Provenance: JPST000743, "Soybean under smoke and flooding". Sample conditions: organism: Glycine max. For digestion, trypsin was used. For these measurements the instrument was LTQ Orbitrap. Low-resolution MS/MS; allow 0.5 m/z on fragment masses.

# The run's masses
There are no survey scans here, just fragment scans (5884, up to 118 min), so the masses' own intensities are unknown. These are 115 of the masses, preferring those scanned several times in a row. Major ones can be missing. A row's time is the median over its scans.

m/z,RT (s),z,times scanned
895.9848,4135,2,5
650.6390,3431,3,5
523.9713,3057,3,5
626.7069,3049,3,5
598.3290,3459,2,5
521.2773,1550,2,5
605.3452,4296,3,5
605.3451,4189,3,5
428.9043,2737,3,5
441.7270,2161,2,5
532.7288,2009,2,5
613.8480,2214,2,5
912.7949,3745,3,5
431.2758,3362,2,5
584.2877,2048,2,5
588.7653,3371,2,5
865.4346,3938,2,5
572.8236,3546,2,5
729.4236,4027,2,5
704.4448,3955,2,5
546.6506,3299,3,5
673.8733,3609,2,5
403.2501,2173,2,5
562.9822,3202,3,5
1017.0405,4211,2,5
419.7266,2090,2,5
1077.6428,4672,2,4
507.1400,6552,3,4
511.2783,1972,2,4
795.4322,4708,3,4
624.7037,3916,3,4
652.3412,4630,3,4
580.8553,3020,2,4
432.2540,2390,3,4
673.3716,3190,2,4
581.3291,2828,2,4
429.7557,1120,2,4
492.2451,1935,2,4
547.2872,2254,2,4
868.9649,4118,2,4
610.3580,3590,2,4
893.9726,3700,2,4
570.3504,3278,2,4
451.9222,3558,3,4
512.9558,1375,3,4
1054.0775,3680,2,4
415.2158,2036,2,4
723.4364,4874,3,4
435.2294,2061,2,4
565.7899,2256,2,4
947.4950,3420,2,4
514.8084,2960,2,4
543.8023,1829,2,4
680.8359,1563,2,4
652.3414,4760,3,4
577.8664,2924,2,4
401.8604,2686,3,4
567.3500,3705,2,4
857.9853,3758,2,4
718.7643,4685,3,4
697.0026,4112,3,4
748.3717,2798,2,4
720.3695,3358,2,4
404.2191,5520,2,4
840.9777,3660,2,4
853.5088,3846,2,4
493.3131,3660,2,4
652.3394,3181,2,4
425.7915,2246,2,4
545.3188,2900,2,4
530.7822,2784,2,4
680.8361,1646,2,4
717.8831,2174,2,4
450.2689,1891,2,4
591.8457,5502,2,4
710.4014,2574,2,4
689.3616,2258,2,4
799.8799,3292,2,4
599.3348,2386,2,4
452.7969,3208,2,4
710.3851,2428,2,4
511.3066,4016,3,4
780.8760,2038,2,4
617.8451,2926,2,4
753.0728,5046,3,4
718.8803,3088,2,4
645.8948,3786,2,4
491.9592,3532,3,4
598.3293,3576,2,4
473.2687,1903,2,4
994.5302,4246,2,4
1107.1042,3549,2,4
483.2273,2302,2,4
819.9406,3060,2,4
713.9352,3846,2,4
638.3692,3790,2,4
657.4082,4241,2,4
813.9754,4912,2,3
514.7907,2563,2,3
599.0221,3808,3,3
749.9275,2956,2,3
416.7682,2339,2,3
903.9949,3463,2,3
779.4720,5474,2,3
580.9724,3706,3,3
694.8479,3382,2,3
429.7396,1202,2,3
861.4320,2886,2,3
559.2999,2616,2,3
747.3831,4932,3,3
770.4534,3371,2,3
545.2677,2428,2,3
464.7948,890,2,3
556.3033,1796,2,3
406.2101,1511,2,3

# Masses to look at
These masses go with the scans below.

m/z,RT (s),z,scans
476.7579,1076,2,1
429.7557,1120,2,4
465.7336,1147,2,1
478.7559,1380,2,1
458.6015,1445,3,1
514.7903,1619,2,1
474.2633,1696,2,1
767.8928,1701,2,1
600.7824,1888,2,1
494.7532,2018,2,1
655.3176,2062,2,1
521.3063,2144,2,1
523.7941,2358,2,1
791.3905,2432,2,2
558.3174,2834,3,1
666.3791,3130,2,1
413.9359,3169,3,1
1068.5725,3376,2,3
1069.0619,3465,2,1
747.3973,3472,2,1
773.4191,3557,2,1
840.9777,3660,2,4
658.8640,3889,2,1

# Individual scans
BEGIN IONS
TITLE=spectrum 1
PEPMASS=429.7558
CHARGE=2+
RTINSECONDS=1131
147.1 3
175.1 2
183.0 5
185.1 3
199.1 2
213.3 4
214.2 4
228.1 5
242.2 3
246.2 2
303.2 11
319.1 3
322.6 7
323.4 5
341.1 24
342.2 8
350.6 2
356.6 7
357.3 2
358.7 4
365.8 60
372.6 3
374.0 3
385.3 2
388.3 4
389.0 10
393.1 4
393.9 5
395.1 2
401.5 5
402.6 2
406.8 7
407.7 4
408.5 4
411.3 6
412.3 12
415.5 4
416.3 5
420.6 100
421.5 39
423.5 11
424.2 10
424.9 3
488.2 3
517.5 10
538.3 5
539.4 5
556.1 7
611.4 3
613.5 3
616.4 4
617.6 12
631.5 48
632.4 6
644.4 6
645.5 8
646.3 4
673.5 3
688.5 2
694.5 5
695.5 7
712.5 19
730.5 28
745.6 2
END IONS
Interpretation: GAVNTLGVK
Estimated confidence: confident, 99%
Peaks accounted for: {"147.1": "y1", "246.2": "y2", "303.2": "y3", "365.8": "y7(2+)", "416.3": "y4", "420.6": "precursor-H2O(2+)", "517.5": "y5", "538.3": "b6-H2O", "631.5": "y6", "632.4": "y6+i", "694.5": "b8-H2O", "695.5": "b8-NH3", "712.5": "b8", "730.5": "y7"}

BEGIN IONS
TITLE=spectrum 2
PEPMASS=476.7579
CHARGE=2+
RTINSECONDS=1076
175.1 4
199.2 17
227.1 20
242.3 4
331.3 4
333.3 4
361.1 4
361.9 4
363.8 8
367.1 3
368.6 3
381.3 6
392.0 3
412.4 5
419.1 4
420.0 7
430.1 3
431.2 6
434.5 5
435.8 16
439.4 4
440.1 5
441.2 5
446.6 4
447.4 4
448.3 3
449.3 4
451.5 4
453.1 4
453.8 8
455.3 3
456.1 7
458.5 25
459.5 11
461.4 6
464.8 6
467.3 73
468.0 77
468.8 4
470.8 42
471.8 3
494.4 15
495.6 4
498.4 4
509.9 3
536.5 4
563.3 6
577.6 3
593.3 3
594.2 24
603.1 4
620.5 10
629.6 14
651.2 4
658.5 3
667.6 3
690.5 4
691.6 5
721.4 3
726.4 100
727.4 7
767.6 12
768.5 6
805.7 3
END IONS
Interpretation: LIYETASR
Estimated confidence: fairly confident, 90%
Peaks accounted for: {"175.1": "y1", "199.2": "a2", "227.1": "b2", "333.3": "y3", "363.8": "y6(2+)", "468.0": "precursor-H2O(2+)", "563.3": "y5", "620.5": "b5", "726.4": "y6", "727.4": "y6+i"}

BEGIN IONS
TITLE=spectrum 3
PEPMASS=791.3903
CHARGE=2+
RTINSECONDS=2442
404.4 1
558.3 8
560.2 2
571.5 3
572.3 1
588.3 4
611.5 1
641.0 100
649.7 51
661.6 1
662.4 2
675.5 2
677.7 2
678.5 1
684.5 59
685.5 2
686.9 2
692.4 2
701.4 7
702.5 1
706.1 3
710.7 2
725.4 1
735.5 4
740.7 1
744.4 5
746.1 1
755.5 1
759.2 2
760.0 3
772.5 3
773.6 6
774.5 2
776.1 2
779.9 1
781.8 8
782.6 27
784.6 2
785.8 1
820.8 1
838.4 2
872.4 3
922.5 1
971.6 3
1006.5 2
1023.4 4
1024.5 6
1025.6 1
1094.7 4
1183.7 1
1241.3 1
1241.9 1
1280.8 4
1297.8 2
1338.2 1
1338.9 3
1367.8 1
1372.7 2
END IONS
Interpretation: TLSPPDVQWPGC[Carbamidomethyl]PK
Estimated confidence: confident, 99%
Peaks accounted for: {"558.3": "y5", "641.0": "y11(2+)", "675.5": "y12-H2O(2+)", "684.5": "y12(2+)", "744.4": "y6", "782.6": "precursor-H2O(2+)", "838.4": "b8", "872.4": "y7", "971.6": "y8", "1024.5": "b9", "1025.6": "b9+i", "1280.8": "y11", "1338.9": "b12"}

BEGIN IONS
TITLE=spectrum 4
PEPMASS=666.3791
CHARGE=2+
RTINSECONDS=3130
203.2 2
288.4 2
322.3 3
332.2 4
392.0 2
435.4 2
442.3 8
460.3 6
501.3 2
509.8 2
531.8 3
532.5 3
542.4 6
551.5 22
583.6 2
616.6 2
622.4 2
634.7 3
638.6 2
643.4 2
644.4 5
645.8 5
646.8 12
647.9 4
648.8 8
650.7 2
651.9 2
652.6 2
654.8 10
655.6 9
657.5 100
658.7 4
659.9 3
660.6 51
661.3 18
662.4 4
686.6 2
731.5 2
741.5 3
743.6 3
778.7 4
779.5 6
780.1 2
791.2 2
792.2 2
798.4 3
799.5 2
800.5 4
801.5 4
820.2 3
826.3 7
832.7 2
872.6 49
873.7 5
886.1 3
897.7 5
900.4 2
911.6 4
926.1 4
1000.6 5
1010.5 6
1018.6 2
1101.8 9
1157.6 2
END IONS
Interpretation: VMTQPINLIFR
Estimated confidence: confident, 99%
Peaks accounted for: {"322.3": "y2", "332.2": "b3", "435.4": "y3", "442.3": "b4-H2O", "460.3": "b4", "551.5": "y9(2+)", "644.4": "y5-H2O", "657.5": "precursor-H2O(2+)", "872.6": "y7", "873.7": "y7+i", "1000.6": "y8", "1010.5": "b9", "1101.8": "y9", "1157.6": "b10"}

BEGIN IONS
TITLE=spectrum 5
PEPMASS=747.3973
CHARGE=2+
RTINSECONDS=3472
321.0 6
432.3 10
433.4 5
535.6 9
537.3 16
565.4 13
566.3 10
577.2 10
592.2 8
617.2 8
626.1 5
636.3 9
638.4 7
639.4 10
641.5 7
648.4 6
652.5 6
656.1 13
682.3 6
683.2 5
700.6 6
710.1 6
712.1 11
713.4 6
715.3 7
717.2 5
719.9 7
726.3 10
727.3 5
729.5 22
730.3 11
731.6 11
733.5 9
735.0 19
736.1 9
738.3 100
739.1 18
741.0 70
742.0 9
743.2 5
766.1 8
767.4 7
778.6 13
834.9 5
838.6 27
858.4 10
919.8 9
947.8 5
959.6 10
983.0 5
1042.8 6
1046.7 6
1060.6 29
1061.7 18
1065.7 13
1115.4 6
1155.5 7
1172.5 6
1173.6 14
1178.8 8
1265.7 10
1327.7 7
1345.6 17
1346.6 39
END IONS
Interpretation: SDLLNIAMTTLSSK
Estimated confidence: confident, 99%
Peaks accounted for: {"321.0": "y3", "535.6": "y5", "636.3": "y6", "638.4": "b6-H2O", "639.4": "b6-NH3", "738.3": "precursor-H2O(2+)", "767.4": "y7", "838.6": "y8", "858.4": "b8", "959.6": "b9", "1060.6": "b10", "1061.7": "b10+i", "1065.7": "y10", "1155.5": "b11-H2O", "1173.6": "b11", "1178.8": "y11"}

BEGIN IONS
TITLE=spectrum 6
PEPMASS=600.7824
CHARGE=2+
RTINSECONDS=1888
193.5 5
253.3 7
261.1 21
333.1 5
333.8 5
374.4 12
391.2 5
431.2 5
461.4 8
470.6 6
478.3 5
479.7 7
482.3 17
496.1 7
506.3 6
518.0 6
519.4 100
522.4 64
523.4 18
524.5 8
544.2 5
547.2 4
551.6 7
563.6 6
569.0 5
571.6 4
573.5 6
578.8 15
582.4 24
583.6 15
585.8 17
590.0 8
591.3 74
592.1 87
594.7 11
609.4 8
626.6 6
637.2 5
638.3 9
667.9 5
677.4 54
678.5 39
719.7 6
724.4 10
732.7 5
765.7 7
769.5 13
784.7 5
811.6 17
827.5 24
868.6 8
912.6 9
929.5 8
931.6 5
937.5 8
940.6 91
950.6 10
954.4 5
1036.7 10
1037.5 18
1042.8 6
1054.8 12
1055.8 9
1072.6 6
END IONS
Interpretation: YPESDIYWK
Estimated confidence: confident, 99%
Peaks accounted for: {"261.1": "b2", "333.1": "y2", "478.3": "y3-H2O", "496.1": "y3", "519.4": "y8(2+)", "591.3": "precursor-H2O(2+)", "609.4": "y4", "724.4": "y5", "811.6": "y6", "868.6": "b7", "940.6": "y7", "1037.5": "y8"}

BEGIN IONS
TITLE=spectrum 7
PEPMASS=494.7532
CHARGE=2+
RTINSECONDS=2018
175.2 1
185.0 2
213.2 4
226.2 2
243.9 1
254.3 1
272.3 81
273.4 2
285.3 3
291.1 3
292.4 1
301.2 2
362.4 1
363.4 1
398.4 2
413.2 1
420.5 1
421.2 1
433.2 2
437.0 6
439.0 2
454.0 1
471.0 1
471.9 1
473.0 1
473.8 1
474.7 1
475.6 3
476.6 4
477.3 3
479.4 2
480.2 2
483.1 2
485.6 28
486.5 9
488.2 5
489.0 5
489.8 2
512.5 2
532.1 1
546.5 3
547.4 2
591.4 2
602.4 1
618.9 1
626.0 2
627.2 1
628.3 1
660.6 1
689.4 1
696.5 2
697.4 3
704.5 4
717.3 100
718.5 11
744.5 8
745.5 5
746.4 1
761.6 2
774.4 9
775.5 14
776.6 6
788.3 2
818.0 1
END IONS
Interpretation: FHIGFDPR
Estimated confidence: fairly confident, 95%
Peaks accounted for: {"272.3": "y2", "285.3": "b2", "398.4": "b3", "485.6": "precursor-H2O(2+)", "591.4": "y5", "704.5": "y6", "717.3": "b6", "718.5": "b6+i"}

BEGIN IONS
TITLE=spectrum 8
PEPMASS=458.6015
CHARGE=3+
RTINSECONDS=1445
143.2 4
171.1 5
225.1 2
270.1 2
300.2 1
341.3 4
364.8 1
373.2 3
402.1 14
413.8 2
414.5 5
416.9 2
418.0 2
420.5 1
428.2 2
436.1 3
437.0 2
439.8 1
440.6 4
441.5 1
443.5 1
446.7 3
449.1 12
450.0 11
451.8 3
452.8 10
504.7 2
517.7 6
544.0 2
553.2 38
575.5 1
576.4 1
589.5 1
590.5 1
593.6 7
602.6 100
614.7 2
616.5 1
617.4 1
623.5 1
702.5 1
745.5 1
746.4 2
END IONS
Interpretation: GIVANLHAEKPPK
Estimated confidence: tentative, 45%
Competing matches: GLVANLHAEKPPK (tentative, 45%)
I/L variants: identical fragment masses.
Peaks accounted for (top candidate): {"143.2": "a2", "402.1": "y11(3+)", "452.8": "precursor-H2O(3+)", "544.0": "y10-H2O(2+)", "553.2": "y10(2+)", "593.6": "y11-H2O(2+)", "602.6": "y11(2+)"}

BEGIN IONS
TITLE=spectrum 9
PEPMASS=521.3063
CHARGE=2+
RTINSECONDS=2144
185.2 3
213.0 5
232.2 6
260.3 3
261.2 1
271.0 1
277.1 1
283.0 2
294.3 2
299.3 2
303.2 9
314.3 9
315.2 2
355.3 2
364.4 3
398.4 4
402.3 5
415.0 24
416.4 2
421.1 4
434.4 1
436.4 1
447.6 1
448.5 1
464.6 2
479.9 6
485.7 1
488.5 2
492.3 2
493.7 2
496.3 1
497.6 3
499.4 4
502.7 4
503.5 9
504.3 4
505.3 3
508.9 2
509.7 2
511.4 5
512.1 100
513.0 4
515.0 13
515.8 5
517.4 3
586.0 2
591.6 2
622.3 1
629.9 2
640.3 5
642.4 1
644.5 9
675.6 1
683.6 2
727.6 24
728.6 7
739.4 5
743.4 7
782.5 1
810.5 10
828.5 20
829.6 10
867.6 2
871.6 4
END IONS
Interpretation: GLGAVELVAGR
Estimated confidence: confident, 99%
Peaks accounted for: {"232.2": "y2", "303.2": "y3", "398.4": "b5", "402.3": "y4", "512.1": "precursor-H2O(2+)", "515.0": "y5", "515.8": "y5+i", "640.3": "b7", "644.5": "y6", "739.4": "b8", "743.4": "y7", "810.5": "b9", "871.6": "y9"}

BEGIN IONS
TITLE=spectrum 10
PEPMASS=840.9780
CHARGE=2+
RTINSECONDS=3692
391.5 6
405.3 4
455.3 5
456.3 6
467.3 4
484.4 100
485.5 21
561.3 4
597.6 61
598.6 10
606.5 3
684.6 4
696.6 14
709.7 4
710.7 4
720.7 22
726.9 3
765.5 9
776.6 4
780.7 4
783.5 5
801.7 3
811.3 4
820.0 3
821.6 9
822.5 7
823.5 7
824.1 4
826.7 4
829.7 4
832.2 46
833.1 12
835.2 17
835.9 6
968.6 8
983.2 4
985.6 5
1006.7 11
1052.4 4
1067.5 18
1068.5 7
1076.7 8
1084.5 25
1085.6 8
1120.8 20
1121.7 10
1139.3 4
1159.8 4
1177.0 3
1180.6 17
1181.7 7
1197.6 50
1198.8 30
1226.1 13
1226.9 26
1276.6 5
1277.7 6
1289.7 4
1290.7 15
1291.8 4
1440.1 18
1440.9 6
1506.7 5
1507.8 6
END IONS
Interpretation: LQYGVNYFVLPVIR
Estimated confidence: confident, 99%
Peaks accounted for: {"405.3": "b3", "467.3": "y4-NH3", "484.4": "y4", "485.5": "y4+i", "597.6": "y5", "598.6": "y5+i", "696.6": "y6", "720.7": "y12(2+)", "821.6": "b7-NH3", "826.7": "y7-NH3", "832.2": "precursor-H2O(2+)", "968.6": "b8-NH3", "985.6": "b8", "1006.7": "y8", "1067.5": "b9-NH3", "1068.5": "b9-NH3+i", "1084.5": "b9", "1085.6": "b9+i", "1120.8": "y9", "1121.7": "y9+i", "1197.6": "b10", "1198.8": "b10+i"}

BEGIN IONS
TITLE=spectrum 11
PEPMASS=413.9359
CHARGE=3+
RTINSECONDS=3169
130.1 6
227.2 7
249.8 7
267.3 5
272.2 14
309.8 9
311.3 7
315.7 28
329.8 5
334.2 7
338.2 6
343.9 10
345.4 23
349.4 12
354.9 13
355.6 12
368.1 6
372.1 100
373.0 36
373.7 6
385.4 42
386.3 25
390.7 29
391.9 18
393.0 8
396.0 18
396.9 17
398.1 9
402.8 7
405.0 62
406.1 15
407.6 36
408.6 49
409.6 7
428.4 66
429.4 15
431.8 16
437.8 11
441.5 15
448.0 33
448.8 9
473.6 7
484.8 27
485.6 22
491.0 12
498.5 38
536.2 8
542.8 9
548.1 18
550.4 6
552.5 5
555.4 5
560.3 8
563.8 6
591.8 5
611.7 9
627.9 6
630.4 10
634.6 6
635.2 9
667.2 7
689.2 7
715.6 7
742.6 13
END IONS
Interpretation: LHPALPLLIPR
Estimated confidence: tentative, 60%
Competing matches: something else (tentative, 40%)
Peaks accounted for: {"249.8": "y4(2+)", "272.2": "y2", "315.7": "b6(2+)", "354.9": "y6(2+)", "372.1": "b7(2+)", "385.4": "y3", "428.4": "b8(2+)", "484.8": "b9(2+)", "498.5": "y4", "742.6": "b7"}

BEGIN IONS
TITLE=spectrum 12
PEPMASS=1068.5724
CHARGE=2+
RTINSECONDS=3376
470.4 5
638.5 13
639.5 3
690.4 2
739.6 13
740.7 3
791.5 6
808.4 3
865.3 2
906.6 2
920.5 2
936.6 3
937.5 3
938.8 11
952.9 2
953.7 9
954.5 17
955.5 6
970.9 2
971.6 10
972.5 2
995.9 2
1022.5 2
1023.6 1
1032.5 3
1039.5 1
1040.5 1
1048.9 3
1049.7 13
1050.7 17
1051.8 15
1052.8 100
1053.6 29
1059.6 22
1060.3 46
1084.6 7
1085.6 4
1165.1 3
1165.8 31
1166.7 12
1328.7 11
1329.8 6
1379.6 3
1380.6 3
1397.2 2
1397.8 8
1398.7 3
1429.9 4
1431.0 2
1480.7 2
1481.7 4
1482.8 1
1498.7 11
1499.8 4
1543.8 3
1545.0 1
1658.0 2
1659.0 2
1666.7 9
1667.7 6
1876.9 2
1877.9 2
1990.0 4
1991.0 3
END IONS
Interpretation: IFFANNTYLPSETPAPLLK
Estimated confidence: confident, 99%
Peaks accounted for: {"470.4": "y4", "638.5": "y6", "639.5": "y6+i", "690.4": "b6-NH3", "739.6": "y7", "740.7": "y7+i", "791.5": "b7-NH3", "808.4": "b7", "865.3": "y16(2+)", "937.5": "y9-H2O", "938.8": "y17(2+)", "953.7": "b8-H2O", "954.5": "b8-NH3", "955.5": "b8-NH3+i", "971.6": "b8", "972.5": "b8+i", "1052.8": "y10", "1053.6": "y10+i", "1059.6": "precursor-H2O(2+)", "1084.6": "b9", "1085.6": "b9+i", "1165.8": "y11", "1166.7": "y11+i", "1328.7": "y12", "1329.8": "y12+i", "1379.6": "b12-H2O", "1380.6": "b12-NH3", "1397.8": "b12", "1398.7": "b12+i", "1429.9": "y13", "1431.0": "y13+i", "1481.7": "b13-NH3", "1482.8": "b13-NH3+i", "1498.7": "b13", "1499.8": "b13+i", "1543.8": "y14", "1545.0": "y14+i", "1658.0": "y15", "1659.0": "y15+i", "1666.7": "b15", "1667.7": "b15+i", "1876.9": "b17", "1877.9": "b17+i", "1990.0": "b18", "1991.0": "b18+i"}

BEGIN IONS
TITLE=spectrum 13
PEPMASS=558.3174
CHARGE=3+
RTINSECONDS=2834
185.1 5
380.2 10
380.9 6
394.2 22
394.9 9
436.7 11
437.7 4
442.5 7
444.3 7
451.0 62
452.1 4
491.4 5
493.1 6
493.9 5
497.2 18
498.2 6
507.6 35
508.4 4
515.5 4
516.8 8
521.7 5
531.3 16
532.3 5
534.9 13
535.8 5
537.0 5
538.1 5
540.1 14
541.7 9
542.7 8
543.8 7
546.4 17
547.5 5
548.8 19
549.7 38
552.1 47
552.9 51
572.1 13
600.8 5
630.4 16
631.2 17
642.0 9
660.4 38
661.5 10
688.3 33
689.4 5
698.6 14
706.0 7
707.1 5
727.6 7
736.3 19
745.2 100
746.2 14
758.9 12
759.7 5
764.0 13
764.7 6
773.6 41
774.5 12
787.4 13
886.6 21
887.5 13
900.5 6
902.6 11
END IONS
Interpretation: ALNDHHVLLEGTLLK
Estimated confidence: confident, 99%
Peaks accounted for: {"185.1": "b2", "394.2": "b7(2+)", "451.0": "b8(2+)", "497.2": "y13(3+)", "507.6": "b9(2+)", "531.3": "y5", "532.3": "y5+i", "534.9": "y14(3+)", "572.1": "b10(2+)", "630.4": "y11(2+)", "642.0": "b12-H2O(2+)", "660.4": "y6", "661.5": "y6+i", "688.3": "b6", "689.4": "b6+i", "698.6": "b13-H2O(2+)", "745.2": "y13(2+)", "764.0": "b14(2+)", "773.6": "y7", "774.5": "y7+i", "787.4": "b7", "886.6": "y8", "887.5": "y8+i", "900.5": "b8"}

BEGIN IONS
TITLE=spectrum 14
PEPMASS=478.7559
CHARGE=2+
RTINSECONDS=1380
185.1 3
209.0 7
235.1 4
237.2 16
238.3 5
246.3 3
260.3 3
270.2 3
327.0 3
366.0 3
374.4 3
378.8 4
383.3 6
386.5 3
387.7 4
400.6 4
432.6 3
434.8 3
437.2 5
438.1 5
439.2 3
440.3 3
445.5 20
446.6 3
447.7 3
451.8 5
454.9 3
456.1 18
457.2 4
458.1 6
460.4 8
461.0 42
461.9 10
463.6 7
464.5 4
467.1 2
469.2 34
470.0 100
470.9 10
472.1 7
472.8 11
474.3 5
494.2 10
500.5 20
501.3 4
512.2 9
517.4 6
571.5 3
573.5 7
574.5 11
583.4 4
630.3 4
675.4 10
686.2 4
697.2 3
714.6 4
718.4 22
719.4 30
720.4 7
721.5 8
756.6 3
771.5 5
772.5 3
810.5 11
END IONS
Interpretation: [Gln->pyro-Glu]-QAVTEANLK
Estimated confidence: confident, 99%
Peaks accounted for: {"260.3": "y2", "374.4": "y3", "383.3": "b4", "445.5": "y4", "446.6": "y4+i", "470.0": "precursor-H2O(2+)", "494.2": "b5-H2O", "512.2": "b5", "574.5": "y5", "583.4": "b6", "675.4": "y6", "756.6": "y7-H2O", "810.5": "b8"}

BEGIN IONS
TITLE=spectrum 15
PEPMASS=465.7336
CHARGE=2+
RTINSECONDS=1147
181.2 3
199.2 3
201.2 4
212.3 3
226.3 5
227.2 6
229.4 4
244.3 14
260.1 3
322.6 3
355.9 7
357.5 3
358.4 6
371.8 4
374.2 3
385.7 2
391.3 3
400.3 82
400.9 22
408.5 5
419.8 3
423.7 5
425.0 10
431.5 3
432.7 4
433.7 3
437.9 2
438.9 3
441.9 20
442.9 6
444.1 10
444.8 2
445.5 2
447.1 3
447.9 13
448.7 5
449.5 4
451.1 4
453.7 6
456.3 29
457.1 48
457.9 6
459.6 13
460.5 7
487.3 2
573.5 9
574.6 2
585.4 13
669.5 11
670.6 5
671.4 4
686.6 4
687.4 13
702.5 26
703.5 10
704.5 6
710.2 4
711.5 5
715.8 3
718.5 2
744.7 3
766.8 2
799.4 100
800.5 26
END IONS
Interpretation: MPEESIPK
Estimated confidence: confident, 99%
Peaks accounted for: {"201.2": "a2", "226.3": "y2-H2O", "227.2": "y2-NH3", "244.3": "y2", "357.5": "y3", "400.3": "y7(2+)", "457.1": "precursor-H2O(2+)", "487.3": "b4", "573.5": "y5", "574.6": "y5+i", "669.5": "b6-H2O", "670.6": "b6-H2O+i", "687.4": "b6", "702.5": "y6", "703.5": "y6+i", "799.4": "y7", "800.5": "y7+i"}

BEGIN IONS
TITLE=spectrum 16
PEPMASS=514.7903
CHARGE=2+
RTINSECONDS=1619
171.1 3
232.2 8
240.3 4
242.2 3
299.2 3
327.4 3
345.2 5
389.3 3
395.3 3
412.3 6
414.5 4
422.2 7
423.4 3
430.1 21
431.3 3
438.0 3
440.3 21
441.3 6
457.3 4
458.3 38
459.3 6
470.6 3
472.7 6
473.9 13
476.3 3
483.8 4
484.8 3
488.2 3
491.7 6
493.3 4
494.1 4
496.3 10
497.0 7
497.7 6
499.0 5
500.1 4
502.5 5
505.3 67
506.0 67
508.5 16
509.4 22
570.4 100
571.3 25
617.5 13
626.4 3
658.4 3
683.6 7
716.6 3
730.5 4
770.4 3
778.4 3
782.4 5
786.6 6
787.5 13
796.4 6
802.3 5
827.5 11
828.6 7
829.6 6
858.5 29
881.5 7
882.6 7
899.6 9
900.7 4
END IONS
Interpretation: AVAGLDLNGAK
Estimated confidence: confident, 99%
Peaks accounted for: {"171.1": "b2", "242.2": "b3", "299.2": "b4", "389.3": "y4", "412.3": "b5", "430.1": "y9(2+)", "505.3": "precursor-H2O(2+)", "509.4": "b6-H2O", "617.5": "y6", "730.5": "y7", "787.5": "y8", "858.5": "y9", "882.6": "b10"}

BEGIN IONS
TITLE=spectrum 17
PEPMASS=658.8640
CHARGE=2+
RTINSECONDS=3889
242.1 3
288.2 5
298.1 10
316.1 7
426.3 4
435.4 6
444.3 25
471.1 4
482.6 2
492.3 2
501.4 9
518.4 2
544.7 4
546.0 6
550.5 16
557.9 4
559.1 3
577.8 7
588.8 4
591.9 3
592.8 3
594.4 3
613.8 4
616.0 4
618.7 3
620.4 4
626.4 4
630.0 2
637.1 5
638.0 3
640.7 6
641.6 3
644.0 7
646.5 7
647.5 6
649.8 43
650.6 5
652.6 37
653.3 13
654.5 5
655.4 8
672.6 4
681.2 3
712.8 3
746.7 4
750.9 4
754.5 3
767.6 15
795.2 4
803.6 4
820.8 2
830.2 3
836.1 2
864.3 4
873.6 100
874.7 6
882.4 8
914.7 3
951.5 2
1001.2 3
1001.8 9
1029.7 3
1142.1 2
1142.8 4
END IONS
Interpretation: DSLQPLLDFLR
Estimated confidence: confident, 99%
Peaks accounted for: {"298.1": "b3-H2O", "426.3": "b4-H2O", "435.4": "y3", "444.3": "b4", "501.4": "y8(2+)", "550.5": "y4", "646.5": "y5-NH3", "649.8": "precursor-H2O(2+)", "767.6": "b7", "873.6": "y7", "874.7": "y7+i", "1001.8": "y8", "1029.7": "b9", "1142.8": "b10"}

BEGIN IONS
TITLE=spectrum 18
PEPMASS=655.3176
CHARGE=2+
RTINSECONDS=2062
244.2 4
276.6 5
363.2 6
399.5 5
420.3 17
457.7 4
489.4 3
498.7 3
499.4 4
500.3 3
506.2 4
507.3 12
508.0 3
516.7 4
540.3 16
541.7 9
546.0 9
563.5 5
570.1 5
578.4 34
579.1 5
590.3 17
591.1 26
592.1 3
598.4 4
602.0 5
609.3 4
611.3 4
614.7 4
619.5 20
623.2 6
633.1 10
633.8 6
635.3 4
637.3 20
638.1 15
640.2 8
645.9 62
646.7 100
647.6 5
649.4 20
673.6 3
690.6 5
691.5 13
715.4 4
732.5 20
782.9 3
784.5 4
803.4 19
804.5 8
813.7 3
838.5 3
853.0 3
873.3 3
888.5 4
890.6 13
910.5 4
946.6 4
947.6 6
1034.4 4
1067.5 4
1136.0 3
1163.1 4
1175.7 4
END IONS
Interpretation: DFNELLASGSEK
Estimated confidence: tentative, 50%
Competing matches: DFNELIASGSEK (tentative, 50%)
I/L variants: identical fragment masses.
Peaks accounted for (top candidate): {"363.2": "y3", "420.3": "y4", "506.2": "b4", "507.3": "y5", "578.4": "y6", "619.5": "b5", "646.7": "precursor-H2O(2+)", "691.5": "y7", "715.4": "b6-NH3", "732.5": "b6", "803.4": "b7", "890.6": "b8", "947.6": "b9"}

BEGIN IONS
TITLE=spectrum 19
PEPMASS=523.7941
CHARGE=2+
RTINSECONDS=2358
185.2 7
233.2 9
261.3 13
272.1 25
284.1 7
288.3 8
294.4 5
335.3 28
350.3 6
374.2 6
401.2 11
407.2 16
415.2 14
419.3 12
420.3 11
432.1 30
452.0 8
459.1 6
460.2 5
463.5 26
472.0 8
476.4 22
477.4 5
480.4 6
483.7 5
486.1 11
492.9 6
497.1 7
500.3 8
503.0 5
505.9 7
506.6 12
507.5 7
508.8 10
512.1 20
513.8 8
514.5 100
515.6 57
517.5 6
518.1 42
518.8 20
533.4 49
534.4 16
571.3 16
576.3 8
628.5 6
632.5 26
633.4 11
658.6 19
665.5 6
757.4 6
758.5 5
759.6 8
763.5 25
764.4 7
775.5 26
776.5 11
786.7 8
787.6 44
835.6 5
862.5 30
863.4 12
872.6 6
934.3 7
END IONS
Interpretation: IAVMVGGFPR
Estimated confidence: confident, 99%
Peaks accounted for: {"185.2": "b2", "272.1": "y2", "284.1": "b3", "401.2": "y3-H2O", "415.2": "b4", "419.3": "y3", "432.1": "y8(2+)", "476.4": "y4", "477.4": "y4+i", "533.4": "y5", "534.4": "y5+i", "571.3": "b6", "628.5": "b7", "632.5": "y6", "633.4": "y6+i", "757.4": "b8-H2O", "763.5": "y7", "764.4": "y7+i", "775.5": "b8", "776.5": "b8+i", "862.5": "y8", "863.4": "y8+i", "872.6": "b9"}

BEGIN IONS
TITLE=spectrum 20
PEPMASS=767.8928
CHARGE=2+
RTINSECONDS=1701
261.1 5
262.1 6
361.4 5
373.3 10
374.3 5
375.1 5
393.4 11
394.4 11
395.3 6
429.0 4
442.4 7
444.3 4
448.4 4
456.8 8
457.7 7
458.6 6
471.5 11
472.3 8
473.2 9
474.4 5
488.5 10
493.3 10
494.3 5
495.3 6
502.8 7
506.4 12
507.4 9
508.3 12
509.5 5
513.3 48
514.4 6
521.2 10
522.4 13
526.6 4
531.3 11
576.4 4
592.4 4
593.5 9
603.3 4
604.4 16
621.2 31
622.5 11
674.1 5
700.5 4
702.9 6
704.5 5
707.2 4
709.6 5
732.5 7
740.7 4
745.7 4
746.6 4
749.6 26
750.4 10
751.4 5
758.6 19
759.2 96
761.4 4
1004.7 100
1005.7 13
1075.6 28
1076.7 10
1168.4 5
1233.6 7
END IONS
Interpretation: MGLGTAPEATSAVTTK
Estimated confidence: fairly confident, 90%
Peaks accounted for: {"442.4": "b5-H2O", "448.4": "y4", "502.8": "y10(2+)", "513.3": "b6-H2O", "514.4": "b6-H2O+i", "531.3": "b6", "674.1": "y14(2+)", "759.2": "precursor-H2O(2+)", "761.4": "y8-NH3", "1004.7": "y10", "1005.7": "y10+i", "1075.6": "y11", "1076.7": "y11+i", "1233.6": "y13"}

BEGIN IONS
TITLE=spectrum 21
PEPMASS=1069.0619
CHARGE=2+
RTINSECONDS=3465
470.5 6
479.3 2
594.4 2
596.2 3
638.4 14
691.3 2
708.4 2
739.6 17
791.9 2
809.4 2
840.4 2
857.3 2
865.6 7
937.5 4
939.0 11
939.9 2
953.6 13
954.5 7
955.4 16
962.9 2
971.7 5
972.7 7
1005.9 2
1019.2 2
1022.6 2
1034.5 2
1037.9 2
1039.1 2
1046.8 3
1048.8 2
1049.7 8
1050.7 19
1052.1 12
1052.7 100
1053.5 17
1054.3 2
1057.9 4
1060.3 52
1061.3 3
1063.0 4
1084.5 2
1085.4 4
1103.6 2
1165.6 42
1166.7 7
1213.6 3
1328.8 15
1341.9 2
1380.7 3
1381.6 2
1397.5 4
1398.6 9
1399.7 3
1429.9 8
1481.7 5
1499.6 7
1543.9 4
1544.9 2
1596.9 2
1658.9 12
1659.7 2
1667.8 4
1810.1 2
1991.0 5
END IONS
Compared with scan 12, this peptide measures about 0.98 Da heavier. Recurring here: scan 12's y7, y10, y11, y12, y13, y14, y16(2+) and y17(2+).
Interpretation: IFFAN[Deamidated]NTYLPSETPAPLLK
Estimated confidence: leaning, 80%
Competing matches: IFFANN[Deamidated]TYLPSETPAPLLK (doubtful, 15%)
Positional isomers that this scan does not fully resolve.
Peaks accounted for (top candidate): {"470.5": "y4", "479.3": "b4", "638.4": "y6", "691.3": "b6-NH3", "708.4": "b6", "739.6": "y7", "809.4": "b7", "865.6": "y16(2+)", "937.5": "y9-H2O", "939.0": "y17(2+)", "955.4": "b8-NH3 or y9", "972.7": "b8", "1052.7": "y10", "1053.5": "y10+i", "1060.3": "precursor-H2O(2+)", "1085.4": "b9", "1165.6": "y11", "1166.7": "y11+i", "1328.8": "y12", "1380.7": "b12-H2O", "1398.6": "b12", "1399.7": "b12+i", "1429.9": "y13", "1481.7": "b13-H2O", "1499.6": "b13", "1543.9": "y14", "1544.9": "y14+i", "1658.9": "y15", "1659.7": "y15+i", "1667.8": "b15", "1991.0": "b18"}

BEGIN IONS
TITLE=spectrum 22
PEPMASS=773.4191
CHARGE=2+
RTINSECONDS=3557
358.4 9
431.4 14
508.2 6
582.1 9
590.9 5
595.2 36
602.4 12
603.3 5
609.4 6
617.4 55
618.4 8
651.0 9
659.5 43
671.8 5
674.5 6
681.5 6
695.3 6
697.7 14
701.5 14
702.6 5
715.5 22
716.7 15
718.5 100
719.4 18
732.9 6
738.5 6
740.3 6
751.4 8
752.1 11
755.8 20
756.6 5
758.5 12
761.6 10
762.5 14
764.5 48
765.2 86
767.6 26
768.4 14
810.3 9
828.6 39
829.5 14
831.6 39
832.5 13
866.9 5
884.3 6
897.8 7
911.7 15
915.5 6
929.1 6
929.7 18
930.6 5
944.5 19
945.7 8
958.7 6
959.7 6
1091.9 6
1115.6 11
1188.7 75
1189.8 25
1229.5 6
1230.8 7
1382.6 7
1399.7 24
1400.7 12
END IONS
Interpretation: LDEPFLLTWNGIK
Estimated confidence: confident, 99%
Peaks accounted for: {"431.4": "y4", "595.2": "y10(2+)", "602.4": "b5", "603.3": "b5+i", "617.4": "y5", "618.4": "y5+i", "659.5": "y11(2+)", "701.5": "y6-NH3", "702.6": "y6-NH3+i", "715.5": "b6", "718.5": "y6", "719.4": "y6+i", "764.5": "precursor-H2O(2+)", "828.6": "b7", "829.5": "b7+i", "831.6": "y7", "832.5": "y7+i", "944.5": "y8", "945.7": "y8+i", "1115.6": "b9", "1188.7": "y10", "1189.8": "y10+i", "1399.7": "b12", "1400.7": "b12+i"}

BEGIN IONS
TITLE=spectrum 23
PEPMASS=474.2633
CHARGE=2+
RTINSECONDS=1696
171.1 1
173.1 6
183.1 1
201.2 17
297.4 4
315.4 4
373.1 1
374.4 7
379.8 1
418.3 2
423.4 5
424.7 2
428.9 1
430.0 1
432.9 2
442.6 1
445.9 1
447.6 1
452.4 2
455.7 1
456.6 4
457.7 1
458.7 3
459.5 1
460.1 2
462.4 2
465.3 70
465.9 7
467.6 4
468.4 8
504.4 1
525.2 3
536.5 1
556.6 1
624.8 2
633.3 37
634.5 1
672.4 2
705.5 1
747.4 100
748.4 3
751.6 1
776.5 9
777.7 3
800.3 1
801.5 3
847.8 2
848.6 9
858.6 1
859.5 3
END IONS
Interpretation: VTNPLFEK
Estimated confidence: confident, 99%
Peaks accounted for: {"173.1": "a2", "201.2": "b2", "297.4": "b3-H2O", "315.4": "b3", "374.4": "y6(2+)", "423.4": "y3", "465.3": "precursor-H2O(2+)", "525.2": "b5", "633.3": "y5", "634.5": "y5+i", "747.4": "y6", "748.4": "y6+i", "801.5": "b7", "848.6": "y7"}

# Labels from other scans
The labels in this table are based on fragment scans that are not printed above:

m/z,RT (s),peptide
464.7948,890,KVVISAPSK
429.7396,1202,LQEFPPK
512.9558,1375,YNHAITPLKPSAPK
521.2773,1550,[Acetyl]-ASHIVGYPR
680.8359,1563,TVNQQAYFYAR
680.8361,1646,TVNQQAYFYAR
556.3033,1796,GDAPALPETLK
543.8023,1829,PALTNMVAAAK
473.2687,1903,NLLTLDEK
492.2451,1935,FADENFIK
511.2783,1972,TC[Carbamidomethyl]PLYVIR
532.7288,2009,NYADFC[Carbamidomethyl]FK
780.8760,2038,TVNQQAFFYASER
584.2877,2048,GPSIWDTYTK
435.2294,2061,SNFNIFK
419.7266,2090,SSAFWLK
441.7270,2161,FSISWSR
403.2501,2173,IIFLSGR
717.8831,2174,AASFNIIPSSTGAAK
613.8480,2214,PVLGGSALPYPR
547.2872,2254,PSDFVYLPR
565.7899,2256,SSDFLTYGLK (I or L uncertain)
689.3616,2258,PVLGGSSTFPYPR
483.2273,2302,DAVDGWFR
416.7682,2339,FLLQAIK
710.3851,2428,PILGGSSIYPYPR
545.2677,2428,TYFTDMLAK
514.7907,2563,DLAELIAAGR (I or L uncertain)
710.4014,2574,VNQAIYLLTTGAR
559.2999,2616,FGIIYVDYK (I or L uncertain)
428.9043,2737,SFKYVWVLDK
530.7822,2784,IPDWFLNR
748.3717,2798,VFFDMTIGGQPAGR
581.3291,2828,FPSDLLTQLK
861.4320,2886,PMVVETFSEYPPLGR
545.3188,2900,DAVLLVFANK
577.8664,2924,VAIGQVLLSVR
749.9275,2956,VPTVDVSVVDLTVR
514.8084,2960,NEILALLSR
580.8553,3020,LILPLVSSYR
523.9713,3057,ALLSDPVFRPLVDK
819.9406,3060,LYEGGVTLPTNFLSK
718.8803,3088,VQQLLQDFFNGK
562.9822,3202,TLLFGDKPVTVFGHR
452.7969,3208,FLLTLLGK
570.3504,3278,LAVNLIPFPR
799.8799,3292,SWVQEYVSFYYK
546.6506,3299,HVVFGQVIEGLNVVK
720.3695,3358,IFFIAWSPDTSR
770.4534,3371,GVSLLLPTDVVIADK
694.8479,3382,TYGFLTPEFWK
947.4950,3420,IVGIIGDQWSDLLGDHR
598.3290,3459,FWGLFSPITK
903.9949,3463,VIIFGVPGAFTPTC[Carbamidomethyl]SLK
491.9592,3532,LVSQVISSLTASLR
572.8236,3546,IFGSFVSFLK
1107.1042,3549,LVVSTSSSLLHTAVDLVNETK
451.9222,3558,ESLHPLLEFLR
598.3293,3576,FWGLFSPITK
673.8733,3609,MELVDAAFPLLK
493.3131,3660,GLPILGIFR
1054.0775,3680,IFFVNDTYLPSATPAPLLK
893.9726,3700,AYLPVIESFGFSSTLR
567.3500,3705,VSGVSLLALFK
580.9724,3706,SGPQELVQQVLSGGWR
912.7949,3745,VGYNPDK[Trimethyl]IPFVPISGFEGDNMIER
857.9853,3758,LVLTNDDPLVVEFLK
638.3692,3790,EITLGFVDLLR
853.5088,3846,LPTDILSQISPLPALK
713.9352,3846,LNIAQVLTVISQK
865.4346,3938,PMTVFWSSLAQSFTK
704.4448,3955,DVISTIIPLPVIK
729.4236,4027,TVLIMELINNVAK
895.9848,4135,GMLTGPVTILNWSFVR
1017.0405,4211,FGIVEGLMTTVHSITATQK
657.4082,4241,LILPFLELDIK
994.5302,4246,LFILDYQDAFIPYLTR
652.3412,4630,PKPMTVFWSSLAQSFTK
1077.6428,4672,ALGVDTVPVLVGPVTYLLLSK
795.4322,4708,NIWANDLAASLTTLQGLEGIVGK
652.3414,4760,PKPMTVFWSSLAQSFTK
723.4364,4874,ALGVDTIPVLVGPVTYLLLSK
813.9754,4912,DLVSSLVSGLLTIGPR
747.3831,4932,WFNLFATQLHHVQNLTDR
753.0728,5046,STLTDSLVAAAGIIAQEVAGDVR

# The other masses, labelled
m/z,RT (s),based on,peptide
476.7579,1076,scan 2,LIYETASR
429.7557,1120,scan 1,GAVNTLGVK
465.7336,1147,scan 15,MPEESIPK
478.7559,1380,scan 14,[Gln->pyro-Glu]-QAVTEANLK
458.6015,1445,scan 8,GIVANLHAEKPPK (I or L uncertain)
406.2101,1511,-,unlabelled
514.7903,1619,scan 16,AVAGLDLNGAK
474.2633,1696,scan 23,VTNPLFEK
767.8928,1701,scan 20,MGLGTAPEATSAVTTK
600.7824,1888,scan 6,YPESDIYWK
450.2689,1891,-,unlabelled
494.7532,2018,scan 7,FHIGFDPR
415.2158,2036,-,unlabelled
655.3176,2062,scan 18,DFNELLASGSEK (I or L uncertain)
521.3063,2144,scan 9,GLGAVELVAGR
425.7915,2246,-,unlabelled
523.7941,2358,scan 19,IAVMVGGFPR
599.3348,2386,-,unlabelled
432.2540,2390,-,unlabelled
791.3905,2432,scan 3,TLSPPDVQWPGC[Carbamidomethyl]PK
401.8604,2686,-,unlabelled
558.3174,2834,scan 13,ALNDHHVLLEGTLLK
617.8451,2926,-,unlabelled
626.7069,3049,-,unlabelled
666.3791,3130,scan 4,VMTQPINLIFR
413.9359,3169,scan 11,LHPALPLLIPR (uncertain)
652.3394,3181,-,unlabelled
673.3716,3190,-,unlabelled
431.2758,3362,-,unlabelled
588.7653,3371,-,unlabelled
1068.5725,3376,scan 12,IFFANNTYLPSETPAPLLK
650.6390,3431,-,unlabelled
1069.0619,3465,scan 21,IFFAN[Deamidated]NTYLPSETPAPLLK (site uncertain)
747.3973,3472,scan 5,SDLLNIAMTTLSSK
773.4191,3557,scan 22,LDEPFLLTWNGIK
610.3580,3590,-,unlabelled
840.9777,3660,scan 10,LQYGVNYFVLPVIR
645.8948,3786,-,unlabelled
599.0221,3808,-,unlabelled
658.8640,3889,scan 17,DSLQPLLDFLR
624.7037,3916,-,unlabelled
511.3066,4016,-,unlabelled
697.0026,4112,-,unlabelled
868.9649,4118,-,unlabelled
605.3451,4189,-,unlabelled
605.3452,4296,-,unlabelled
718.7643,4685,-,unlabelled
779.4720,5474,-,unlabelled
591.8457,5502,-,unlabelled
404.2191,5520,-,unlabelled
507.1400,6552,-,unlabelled